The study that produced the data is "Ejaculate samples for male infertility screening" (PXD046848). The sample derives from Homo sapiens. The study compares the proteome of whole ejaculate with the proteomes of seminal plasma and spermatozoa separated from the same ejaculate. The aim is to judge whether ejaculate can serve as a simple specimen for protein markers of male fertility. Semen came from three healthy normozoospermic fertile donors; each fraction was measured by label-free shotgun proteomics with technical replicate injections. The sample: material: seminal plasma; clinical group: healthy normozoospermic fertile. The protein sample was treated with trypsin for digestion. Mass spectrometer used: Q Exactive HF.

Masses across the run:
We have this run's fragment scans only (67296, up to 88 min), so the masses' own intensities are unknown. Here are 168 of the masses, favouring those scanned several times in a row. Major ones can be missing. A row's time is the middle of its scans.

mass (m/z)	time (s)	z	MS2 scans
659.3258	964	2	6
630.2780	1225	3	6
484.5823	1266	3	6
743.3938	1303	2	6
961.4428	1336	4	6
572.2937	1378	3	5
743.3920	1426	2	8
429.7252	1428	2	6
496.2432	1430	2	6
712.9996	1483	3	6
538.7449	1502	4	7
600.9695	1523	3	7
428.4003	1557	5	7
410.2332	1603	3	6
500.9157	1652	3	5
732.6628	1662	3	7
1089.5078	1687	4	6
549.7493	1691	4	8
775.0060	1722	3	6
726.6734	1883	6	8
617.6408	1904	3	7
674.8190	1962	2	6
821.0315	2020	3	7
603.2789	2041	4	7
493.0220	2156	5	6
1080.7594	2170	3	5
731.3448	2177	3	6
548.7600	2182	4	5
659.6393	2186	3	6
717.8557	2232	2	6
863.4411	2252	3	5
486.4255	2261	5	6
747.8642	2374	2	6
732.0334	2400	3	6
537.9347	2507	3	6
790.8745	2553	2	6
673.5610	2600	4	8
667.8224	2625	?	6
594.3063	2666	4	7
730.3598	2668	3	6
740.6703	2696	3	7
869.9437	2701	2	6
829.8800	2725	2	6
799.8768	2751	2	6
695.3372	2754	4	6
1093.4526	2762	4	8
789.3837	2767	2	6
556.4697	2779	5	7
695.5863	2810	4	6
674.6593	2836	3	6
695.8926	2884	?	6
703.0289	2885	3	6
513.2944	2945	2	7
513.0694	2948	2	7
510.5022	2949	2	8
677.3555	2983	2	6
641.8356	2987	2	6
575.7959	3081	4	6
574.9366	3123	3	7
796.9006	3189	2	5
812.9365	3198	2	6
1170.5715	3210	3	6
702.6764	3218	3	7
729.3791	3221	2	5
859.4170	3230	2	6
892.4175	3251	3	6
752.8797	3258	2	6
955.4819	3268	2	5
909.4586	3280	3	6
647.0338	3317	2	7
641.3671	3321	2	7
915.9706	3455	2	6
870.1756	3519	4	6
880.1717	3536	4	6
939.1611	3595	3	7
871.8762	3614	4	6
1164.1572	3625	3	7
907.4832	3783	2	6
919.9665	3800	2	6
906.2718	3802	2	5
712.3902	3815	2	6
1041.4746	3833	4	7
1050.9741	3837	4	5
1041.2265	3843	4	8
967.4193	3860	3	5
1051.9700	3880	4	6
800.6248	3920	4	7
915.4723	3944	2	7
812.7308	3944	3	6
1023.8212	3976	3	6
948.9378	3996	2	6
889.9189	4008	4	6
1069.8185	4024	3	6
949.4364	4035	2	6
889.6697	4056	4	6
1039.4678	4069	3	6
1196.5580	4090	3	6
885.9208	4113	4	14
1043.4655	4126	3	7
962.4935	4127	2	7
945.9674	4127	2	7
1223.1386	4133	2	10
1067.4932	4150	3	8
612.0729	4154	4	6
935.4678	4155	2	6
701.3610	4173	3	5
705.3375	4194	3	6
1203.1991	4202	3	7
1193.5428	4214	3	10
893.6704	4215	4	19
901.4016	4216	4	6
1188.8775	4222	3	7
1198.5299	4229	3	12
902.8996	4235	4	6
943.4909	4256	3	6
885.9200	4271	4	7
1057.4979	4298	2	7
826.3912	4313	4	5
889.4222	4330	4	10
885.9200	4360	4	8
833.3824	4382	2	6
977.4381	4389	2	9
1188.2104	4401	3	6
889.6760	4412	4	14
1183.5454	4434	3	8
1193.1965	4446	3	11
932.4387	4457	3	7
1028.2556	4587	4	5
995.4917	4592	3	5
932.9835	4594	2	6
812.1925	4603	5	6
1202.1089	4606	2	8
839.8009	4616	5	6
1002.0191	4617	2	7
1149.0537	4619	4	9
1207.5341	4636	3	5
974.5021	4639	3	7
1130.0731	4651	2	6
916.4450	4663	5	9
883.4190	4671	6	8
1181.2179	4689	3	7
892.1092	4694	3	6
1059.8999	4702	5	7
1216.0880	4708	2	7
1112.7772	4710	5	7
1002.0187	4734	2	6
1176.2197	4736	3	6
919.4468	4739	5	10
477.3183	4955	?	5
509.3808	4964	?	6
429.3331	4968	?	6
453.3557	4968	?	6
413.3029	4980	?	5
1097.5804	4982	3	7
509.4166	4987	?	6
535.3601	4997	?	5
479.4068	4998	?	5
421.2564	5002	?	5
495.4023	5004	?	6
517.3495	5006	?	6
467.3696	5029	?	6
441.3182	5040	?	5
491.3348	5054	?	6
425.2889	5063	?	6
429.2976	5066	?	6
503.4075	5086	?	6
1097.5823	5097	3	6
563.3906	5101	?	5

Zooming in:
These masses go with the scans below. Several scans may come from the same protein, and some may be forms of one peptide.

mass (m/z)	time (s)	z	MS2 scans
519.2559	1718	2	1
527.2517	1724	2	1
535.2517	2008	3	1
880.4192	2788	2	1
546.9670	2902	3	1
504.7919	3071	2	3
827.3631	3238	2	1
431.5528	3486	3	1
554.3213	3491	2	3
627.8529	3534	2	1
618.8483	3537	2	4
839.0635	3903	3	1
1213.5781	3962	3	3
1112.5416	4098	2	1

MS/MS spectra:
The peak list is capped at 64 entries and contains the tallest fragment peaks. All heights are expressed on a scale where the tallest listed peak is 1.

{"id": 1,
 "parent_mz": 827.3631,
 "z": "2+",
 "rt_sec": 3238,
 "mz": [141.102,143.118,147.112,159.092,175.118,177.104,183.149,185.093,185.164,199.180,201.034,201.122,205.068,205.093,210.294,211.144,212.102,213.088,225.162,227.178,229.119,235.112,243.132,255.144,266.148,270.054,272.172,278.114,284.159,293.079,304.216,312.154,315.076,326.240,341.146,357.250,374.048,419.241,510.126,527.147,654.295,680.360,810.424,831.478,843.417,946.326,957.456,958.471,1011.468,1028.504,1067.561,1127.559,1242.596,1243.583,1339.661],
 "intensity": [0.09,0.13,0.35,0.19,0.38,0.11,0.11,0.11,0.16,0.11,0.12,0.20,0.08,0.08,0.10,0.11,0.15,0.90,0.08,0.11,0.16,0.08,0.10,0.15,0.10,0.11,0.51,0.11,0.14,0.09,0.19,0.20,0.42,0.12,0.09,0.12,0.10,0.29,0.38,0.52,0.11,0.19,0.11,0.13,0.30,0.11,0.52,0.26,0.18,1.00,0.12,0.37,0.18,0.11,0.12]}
Interpreted peaks:
- 175.118: y1
- 185.093: int PD-CO
- 201.034: b2
- 212.102: int NP
- 213.088: int PD
- 255.144: y2-NH3
- 272.172: y2
- 278.114: int NY
- 312.154: int PDV
- 315.076: b3
- 419.241: y3
- 510.126: b5-NH3
- 527.147: b5
- 680.360: y5
- 843.417: y6
- 957.456: y7
- 1011.468: y8-NH3
- 1028.504: y8
- 1127.559: y9
- 1242.596: y10
- 1339.661: y11
Sequences that fit:
1. C[+39.9949]GNPDVANYNFFPR (0.75)
Source protein: 72 kDa type IV collagenase (MMP2, P08253), if the peptide is right

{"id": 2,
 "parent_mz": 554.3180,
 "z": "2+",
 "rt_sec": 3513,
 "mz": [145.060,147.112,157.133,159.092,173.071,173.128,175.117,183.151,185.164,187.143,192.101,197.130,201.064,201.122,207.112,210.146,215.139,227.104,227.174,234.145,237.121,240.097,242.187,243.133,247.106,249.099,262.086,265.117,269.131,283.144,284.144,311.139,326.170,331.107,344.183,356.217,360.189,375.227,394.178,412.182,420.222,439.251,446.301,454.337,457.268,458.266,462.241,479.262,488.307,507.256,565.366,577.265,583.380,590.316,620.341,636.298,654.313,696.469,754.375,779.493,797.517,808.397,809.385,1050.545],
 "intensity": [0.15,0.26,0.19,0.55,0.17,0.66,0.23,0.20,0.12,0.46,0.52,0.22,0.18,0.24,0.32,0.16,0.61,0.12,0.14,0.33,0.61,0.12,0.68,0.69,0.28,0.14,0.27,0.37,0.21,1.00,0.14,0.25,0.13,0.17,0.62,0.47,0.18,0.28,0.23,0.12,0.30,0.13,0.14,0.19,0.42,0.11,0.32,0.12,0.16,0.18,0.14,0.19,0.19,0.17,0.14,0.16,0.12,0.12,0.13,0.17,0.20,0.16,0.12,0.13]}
Interpreted peaks:
- 237.121: a2
- 247.106: b2-H2O
- 265.117: b2
- 360.189: b3-H2O
- 375.227: y3
- 488.307: y4
- 583.380: y5-H2O
- 620.341: b5
Sequences that fit:
1. YTIEILKVE (0.35)
Source protein: Prolactin-inducible protein (PIP, P12273), if the peptide is right

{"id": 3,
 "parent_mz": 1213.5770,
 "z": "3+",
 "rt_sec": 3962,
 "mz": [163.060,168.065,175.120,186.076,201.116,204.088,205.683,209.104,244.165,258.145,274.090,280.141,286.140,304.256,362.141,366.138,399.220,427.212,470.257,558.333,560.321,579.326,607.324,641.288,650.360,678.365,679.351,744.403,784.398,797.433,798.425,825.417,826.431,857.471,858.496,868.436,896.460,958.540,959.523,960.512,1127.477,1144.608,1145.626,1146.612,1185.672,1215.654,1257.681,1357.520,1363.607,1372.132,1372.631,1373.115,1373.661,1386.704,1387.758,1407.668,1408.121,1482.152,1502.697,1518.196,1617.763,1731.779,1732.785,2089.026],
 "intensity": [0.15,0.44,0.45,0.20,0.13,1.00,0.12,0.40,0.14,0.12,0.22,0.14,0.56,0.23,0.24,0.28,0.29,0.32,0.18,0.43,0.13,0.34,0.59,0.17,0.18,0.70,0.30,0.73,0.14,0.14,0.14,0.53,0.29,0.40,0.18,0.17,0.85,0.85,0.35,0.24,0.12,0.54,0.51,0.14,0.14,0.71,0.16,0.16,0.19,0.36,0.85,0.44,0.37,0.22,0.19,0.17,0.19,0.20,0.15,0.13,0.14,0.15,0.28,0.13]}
Interpreted peaks:
- 175.120: y1
- 209.104: int AH
- 258.145: a3
- 280.141: int AHA
- 286.140: b3
- 399.220: b4
- 470.257: b5
- 558.333: y5
- 579.326: a6
- 607.324: b6
- 650.360: a7
- 678.365: b7
- 744.403: y7
- 797.433: a8
- 825.417: b8
- 857.471: y8
- 896.460: b9
- 958.540: y9
- 1144.608: y10
- 1257.681: y11
- 1363.607: y26-NH3^2
- 1372.132: y26^2
- 1372.631: y26^2 isotope
- 1407.668: y27^2
- 1732.785: b34^2
Sequences that fit:
1. DGLLAHAFAPGTGVGGDSHFDDDELWTLGEGQVVR (0.90)
Source protein: 72 kDa type IV collagenase (MMP2, P08253)

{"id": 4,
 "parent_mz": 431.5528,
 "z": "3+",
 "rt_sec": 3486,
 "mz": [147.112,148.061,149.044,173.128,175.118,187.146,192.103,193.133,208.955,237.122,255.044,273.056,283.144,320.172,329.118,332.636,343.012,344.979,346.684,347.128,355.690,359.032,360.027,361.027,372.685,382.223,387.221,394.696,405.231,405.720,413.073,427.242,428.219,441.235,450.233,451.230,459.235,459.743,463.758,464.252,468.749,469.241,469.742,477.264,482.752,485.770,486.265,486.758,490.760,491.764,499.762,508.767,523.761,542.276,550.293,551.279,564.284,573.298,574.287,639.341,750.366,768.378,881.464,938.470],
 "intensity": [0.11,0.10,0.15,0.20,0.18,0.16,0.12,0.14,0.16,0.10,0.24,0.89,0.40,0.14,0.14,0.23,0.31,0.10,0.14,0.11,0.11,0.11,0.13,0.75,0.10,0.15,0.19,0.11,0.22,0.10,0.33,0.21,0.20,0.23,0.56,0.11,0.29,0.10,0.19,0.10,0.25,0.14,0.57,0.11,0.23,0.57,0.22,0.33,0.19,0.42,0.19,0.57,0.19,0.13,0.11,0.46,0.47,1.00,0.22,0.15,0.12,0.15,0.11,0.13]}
Interpreted peaks: no assignments
Sequences that fit: unidentified

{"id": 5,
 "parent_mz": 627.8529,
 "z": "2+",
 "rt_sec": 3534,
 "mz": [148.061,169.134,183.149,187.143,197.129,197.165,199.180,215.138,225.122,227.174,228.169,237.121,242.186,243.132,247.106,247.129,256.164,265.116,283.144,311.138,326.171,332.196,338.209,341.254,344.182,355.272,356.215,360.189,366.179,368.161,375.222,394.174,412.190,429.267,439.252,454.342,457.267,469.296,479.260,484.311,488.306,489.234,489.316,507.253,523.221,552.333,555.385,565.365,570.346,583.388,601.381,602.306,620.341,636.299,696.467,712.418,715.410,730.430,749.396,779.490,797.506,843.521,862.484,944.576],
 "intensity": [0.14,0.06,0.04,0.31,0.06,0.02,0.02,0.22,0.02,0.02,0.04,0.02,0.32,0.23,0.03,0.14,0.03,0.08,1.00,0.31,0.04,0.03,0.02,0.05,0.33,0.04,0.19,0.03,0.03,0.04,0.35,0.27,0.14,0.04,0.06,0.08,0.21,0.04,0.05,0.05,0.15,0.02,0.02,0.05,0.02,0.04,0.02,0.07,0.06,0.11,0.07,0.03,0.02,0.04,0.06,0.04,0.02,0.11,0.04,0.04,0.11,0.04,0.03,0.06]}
Interpreted peaks:
- 148.061: y1
- 187.143: int TI-CO
- 197.129: int TI-H2O
- 199.180: int IL-CO
- 215.138: int TI
- 225.122: int IE-H2O
- 227.174: int IL
- 228.169: int KV
- 237.121: int YT-CO
- 242.186: int LK
- 243.132: int IE
- 247.106: int YT-H2O
- 247.129: y2
- 265.116: int YT
- 283.144: a2
- 311.138: b2
- 326.171: int TIE-H2O
- 338.209: int IEI-H2O
- 341.254: int LKV
- 344.182: int TIE
- 355.272: int ILK
- 356.215: int IEI
- 375.222: y3
- 394.174: b3-H2O
- 412.190: b3
- 457.267: int TIEI
- 484.311: int EILK
- 488.306: y4
- 507.253: b4-H2O
- 583.388: y5-H2O
- 601.381: y5
- 636.299: b5-H2O
- 712.418: y6-H2O
- 730.430: y6
- 749.396: b6-H2O
- 843.521: y7
- 862.484: b7-H2O
- 944.576: y8
Sequences that fit:
1. FYTIEILKVE (0.99)
Source protein: Prolactin-inducible protein (PIP, P12273)

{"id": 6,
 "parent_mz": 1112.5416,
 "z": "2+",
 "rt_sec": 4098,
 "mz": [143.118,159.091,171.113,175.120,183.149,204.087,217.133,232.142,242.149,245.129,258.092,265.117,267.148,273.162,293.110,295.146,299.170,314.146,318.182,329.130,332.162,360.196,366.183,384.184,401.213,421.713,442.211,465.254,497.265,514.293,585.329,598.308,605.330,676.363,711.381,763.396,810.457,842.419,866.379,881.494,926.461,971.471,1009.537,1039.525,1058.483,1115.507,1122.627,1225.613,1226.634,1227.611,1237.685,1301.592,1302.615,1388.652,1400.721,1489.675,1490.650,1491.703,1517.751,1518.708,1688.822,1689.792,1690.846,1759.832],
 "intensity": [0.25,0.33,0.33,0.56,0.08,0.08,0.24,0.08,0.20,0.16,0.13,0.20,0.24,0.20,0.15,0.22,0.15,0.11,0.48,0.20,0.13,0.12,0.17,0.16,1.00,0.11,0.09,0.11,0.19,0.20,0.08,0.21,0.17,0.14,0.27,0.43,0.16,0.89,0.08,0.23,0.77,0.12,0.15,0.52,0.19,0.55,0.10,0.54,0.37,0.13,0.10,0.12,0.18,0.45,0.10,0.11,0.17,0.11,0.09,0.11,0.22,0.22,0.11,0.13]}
Interpreted peaks:
- 143.118: a2
- 159.091: imm W
- 171.113: b2
- 175.120: y1
- 318.182: b3
- 366.183: int FFA
- 465.254: b4
- 605.330: y5
- 676.363: y6
- 763.396: y7
- 926.461: y8
- 1225.613: y10
- 1517.751: y12
- 1688.822: y14
- 1759.832: y15
Sequences that fit:
1. AVFFAGNEYWIYSASTLER (0.99)
Source protein: 72 kDa type IV collagenase (MMP2, P08253)

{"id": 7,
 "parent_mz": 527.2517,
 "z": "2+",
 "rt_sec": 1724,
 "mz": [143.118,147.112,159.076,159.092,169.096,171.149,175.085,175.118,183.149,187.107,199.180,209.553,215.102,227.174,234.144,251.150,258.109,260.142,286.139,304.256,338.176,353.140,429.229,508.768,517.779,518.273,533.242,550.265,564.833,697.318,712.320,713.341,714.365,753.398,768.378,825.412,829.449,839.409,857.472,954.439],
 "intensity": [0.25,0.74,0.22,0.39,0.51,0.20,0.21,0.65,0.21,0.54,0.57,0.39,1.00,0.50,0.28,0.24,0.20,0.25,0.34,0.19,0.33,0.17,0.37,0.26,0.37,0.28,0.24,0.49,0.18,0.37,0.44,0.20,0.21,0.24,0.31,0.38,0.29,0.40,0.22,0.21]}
Interpreted peaks:
- 147.112: y1
- 159.092: imm W
- 187.107: a2
- 215.102: b2
- 234.144: y2
- 258.109: int DAA
- 286.139: b3
- 533.242: y4-NH3
- 550.265: y4
- 697.318: y5
- 768.378: y6
- 839.409: y7
- 954.439: y8
Sequences that fit:
1. VDAAFNW[+15.9949]SK (0.75)
Source protein: 72 kDa type IV collagenase (MMP2, P08253), if the peptide is right

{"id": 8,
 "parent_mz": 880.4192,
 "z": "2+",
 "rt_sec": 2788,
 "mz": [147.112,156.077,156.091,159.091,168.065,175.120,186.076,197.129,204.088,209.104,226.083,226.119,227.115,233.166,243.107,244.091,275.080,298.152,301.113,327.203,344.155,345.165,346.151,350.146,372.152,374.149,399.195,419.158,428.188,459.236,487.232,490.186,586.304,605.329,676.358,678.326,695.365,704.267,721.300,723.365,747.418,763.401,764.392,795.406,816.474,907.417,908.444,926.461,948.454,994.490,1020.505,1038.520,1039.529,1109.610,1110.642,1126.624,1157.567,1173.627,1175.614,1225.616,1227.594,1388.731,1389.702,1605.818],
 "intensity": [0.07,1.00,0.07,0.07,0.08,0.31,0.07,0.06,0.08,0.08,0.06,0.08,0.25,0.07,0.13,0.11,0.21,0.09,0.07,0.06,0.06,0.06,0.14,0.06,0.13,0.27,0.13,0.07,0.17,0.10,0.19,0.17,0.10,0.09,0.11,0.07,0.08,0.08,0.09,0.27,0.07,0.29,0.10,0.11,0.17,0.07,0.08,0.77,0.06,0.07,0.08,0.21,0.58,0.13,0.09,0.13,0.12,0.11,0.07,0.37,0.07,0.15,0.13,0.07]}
Relative to scan 6, the neutral mass is about 464.24 Da lighter. The peaks in common include scan 6's y1, y5, y6, y7, y8 and y10.
Interpreted peaks:
- 159.091: imm W
- 175.120: y1
- 226.083: b3-NH3
- 243.107: b3
- 301.113: int GNE
- 344.155: a4
- 372.152: b4
- 605.329: y5
- 676.358: y6
- 704.267: b6-NH3
- 721.300: b6
- 763.401: y7
- 908.444: y8-H2O
- 926.461: y8
- 1039.529: y9
- 1225.616: y10
Sequences that fit:
1. AGNEYWIYSASTLER (0.99)
Source protein: 72 kDa type IV collagenase (MMP2, P08253)

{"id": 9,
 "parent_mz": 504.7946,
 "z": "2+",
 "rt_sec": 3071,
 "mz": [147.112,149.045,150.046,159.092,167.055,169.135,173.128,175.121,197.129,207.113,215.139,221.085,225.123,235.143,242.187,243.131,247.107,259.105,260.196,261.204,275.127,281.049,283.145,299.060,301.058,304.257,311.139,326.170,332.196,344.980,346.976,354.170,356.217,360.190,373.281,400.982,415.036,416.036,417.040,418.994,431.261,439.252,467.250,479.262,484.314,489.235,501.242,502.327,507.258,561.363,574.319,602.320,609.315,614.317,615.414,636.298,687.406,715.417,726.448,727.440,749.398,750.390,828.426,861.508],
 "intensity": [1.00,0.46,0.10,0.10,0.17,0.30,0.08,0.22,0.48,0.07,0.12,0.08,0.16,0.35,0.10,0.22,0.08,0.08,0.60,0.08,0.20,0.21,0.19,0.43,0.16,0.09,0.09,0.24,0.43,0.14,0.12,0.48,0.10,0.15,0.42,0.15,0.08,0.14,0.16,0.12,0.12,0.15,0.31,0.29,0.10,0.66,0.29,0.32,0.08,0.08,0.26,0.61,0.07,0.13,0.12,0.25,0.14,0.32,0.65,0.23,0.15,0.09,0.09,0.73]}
Interpreted peaks:
- 147.112: y1
- 242.187: y2-H2O
- 260.196: y2
- 283.145: a2
- 311.139: b2
- 326.170: int T[-18.0106]IE
- 356.217: int IEI
- 360.190: int YT[-18.0106]I
- 373.281: y3
- 431.261: y7^2
- 439.252: int T[-18.0106]IEI
- 479.262: a4
- 484.314: y4-H2O
- 489.235: int YT[-18.0106]IE
- 502.327: y4
- 507.258: b4
- 615.414: y5
- 636.298: b5
- 749.398: b6
- 861.508: y7
Sequences that fit:
1. FYT[-18.0106]IEILK (0.90)
Source protein: Prolactin-inducible protein (PIP, P12273)

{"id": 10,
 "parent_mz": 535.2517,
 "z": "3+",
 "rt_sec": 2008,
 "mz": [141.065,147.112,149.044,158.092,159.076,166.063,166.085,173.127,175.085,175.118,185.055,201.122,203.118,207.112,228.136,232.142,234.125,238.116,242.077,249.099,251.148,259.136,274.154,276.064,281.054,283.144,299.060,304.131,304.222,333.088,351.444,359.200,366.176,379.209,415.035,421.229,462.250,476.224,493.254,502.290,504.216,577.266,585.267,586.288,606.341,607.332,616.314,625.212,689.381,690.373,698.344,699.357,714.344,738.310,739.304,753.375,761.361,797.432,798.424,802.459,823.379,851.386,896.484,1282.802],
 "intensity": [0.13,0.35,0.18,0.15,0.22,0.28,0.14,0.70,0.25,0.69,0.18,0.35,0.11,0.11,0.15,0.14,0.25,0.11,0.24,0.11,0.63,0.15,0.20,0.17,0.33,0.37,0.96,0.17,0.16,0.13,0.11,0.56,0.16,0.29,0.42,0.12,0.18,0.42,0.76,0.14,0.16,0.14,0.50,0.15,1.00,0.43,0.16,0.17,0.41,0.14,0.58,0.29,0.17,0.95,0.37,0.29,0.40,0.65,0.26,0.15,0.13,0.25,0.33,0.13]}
Interpreted peaks:
- 158.092: y1-NH3
- 175.118: y1
- 232.142: y2
- 251.148: b2
- 366.176: b3
- 379.209: y3
- 476.224: y4-NH3
- 493.254: y4
- 606.341: y5
- 738.310: b7
- 753.375: y6
- 802.459: y7-CH4SO
- 851.386: b8
Sequences that fit:
1. IHDGEADIM[+15.9949]INFGR (0.90)
Source protein: 72 kDa type IV collagenase (MMP2, P08253)

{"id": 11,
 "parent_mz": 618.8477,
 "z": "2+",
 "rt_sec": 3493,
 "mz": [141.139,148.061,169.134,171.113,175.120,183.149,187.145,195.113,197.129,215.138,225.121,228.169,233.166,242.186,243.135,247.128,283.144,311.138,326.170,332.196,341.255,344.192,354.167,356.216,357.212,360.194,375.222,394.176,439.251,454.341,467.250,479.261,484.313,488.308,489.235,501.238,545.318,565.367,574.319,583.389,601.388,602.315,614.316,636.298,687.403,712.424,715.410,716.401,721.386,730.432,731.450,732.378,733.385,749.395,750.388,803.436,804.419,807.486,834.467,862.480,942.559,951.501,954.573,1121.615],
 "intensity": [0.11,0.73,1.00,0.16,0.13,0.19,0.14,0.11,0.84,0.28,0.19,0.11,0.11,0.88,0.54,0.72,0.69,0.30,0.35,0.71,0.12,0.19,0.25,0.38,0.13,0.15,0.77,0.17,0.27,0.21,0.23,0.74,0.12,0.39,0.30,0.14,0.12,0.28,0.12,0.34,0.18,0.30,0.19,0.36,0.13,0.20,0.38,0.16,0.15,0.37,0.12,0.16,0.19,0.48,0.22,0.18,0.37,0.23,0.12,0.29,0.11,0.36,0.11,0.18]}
Relative to scan 5, this peptide measures about 18.01 Da lighter. The peaks in common include scan 5's b2, y1, y2, y3, y4, y5 and y6. Moved by the same mass: scan 5's b3 to 394.176.
Interpreted peaks:
- 148.061: y1
- 247.128: y2
- 283.144: a2
- 311.138: b2
- 326.170: int T[-18.0106]IE
- 341.255: int LKV
- 356.216: int IEI
- 357.212: y3-H2O
- 375.222: y3
- 394.176: b3
- 439.251: int T[-18.0106]IEI
- 484.313: int EILK
- 488.308: y4
- 489.235: int YT[-18.0106]IE
- 545.318: b9^2
- 583.389: y5-H2O
- 601.388: y5
- 636.298: b5
- 712.424: y6-H2O
- 721.386: a6
- 730.432: y6
- 749.395: b6
- 834.467: a7
- 862.480: b7
Sequences that fit:
1. FYT[-18.0106]IEILKVE (0.85)
Source protein: Prolactin-inducible protein (PIP, P12273)

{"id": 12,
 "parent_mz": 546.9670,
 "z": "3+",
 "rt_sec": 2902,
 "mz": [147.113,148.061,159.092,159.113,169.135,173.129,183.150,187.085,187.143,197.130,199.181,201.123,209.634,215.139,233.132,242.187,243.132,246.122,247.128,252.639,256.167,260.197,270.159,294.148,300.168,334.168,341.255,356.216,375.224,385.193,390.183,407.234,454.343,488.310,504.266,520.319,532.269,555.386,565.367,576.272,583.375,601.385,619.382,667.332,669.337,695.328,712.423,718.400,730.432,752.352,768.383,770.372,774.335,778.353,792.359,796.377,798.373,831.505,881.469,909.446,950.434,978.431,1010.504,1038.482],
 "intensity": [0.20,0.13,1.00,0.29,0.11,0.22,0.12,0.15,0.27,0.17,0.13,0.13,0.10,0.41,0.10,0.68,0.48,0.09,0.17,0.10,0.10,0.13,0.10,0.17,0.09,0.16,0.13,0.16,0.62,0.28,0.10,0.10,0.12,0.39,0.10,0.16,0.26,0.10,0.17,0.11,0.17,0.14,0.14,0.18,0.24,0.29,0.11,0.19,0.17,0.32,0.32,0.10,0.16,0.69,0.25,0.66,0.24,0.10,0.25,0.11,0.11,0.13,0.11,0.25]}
Against scan 5, the neutral mass is about 384.19 Da heavier. The peaks in common include that scan's y1, y2, y3, y4, y5 and y6. Shifted by that mass: that scan's b2 to 695.328 (b5 here), b3 to 796.377 (b6 here).
Interpreted peaks:
- 148.061: y1
- 247.128: y2
- 341.255: int LKV
- 356.216: int IEI
- 375.224: y3
- 385.193: b3
- 390.183: b6-NH3^2
- 488.310: y4
- 504.266: a4
- 532.269: b4
- 583.375: y5-H2O
- 601.385: y5
- 667.332: a5
- 695.328: b5
- 712.423: y6-H2O
- 730.432: y6
- 768.383: a6
- 778.353: b6-H2O
- 796.377: b6
- 909.446: b7
- 1010.504: a8
- 1038.482: b8
Sequences that fit:
1. NNRFYTIEILKVE (0.99)
Source protein: Prolactin-inducible protein (PIP, P12273)

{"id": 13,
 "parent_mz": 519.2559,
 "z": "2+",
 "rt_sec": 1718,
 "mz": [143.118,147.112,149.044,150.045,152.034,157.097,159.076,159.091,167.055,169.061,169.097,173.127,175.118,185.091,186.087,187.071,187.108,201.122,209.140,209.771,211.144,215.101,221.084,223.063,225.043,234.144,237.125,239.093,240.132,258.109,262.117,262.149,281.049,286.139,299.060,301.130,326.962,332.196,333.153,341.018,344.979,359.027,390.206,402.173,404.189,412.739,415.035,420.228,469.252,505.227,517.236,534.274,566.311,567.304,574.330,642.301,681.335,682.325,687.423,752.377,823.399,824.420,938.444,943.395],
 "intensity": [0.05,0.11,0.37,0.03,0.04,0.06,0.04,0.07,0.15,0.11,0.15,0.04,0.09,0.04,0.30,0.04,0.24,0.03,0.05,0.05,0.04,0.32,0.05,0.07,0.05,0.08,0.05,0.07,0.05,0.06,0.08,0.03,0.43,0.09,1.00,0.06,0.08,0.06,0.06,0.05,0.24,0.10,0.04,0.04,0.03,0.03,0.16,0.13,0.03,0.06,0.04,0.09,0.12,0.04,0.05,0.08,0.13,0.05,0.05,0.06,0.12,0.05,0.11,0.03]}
Interpreted peaks:
- 147.112: y1
- 159.091: imm W
- 187.108: a2
- 215.101: b2
- 234.144: y2
- 258.109: int DAA
- 286.139: b3
- 333.153: int AFN
- 404.189: int AAFN
- 420.228: y3
- 517.236: y4-NH3
- 534.274: y4
- 681.335: y5
- 752.377: y6
- 823.399: y7
- 938.444: y8
Sequences that fit:
1. VDAAFNWSK (0.99)
Source protein: 72 kDa type IV collagenase (MMP2, P08253)

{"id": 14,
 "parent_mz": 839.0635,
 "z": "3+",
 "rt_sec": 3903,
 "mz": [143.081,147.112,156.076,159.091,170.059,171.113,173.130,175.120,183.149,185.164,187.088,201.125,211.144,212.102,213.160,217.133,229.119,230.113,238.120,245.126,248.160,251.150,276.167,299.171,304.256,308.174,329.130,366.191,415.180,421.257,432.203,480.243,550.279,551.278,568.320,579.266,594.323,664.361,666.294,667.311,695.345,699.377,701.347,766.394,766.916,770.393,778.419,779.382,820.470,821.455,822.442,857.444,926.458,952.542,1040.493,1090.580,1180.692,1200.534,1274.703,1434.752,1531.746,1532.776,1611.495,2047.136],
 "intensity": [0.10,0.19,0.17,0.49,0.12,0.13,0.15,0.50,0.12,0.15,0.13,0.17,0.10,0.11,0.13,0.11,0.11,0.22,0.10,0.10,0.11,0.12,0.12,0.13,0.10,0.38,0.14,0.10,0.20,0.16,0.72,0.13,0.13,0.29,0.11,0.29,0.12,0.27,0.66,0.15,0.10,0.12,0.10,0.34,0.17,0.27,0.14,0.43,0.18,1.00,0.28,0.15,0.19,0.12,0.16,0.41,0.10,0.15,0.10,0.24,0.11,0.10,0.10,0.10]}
Interpreted peaks:
- 171.113: b2
- 175.120: y1
- 308.174: b3
- 415.180: y3-NH3
- 421.257: b4
- 432.203: y3
- 550.279: b10^2
- 568.320: b5
- 579.266: y4
- 666.294: y5
- 699.377: b6
- 770.393: b7
- 779.382: y6
- 857.444: b8
- 926.458: y7
- 1040.493: y8
- 1200.534: y9
Sequences that fit:
1. AVHLFMASLETNC[+57.0215]NFISFPC[+57.0215]R via the M+1 peak (0.95)
Source protein: Lipase member I (LIPI, Q6XZB0)

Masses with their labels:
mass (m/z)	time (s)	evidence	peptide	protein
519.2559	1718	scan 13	VDAAFNWSK	MMP2
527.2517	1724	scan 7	VDAAFNW[+15.9949]SK (uncertain)	MMP2, if the peptide is right
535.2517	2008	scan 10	IHDGEADIM[+15.9949]INFGR	MMP2
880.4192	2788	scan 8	AGNEYWIYSASTLER	MMP2
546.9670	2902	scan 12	NNRFYTIEILKVE	PIP
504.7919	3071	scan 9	FYT[-18.0106]IEILK	PIP
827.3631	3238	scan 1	C[+39.9949]GNPDVANYNFFPR (uncertain)	MMP2, if the peptide is right
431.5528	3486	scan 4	unknown	-
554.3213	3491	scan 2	YTIEILKVE (only a guess)	PIP, if the peptide is right
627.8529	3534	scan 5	FYTIEILKVE	PIP
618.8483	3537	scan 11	FYT[-18.0106]IEILKVE	PIP
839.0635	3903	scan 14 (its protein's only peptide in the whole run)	AVHLFMASLETNC[+57.0215]NFISFPC[+57.0215]R via the M+1 peak	LIPI (rests on one peptide)
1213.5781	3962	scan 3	DGLLAHAFAPGTGVGGDSHFDDDELWTLGEGQVVR	MMP2
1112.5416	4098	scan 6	AVFFAGNEYWIYSASTLER	MMP2

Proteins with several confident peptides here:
- Scans 3, 6, 8, 10 and 13: 5 peptides of 72 kDa type IV collagenase (MMP2, P08253). These scans cover residues 162-175, 188-222, 532-550 and 568-576 of its 660 residues. Scans 1 and 7 may belong here too.
- Scans 5, 9, 11 and 12: 3 peptides of Prolactin-inducible protein (PIP, P12273). These scans cover residues 134-146 of its 146 residues. Scan 2 may belong here too.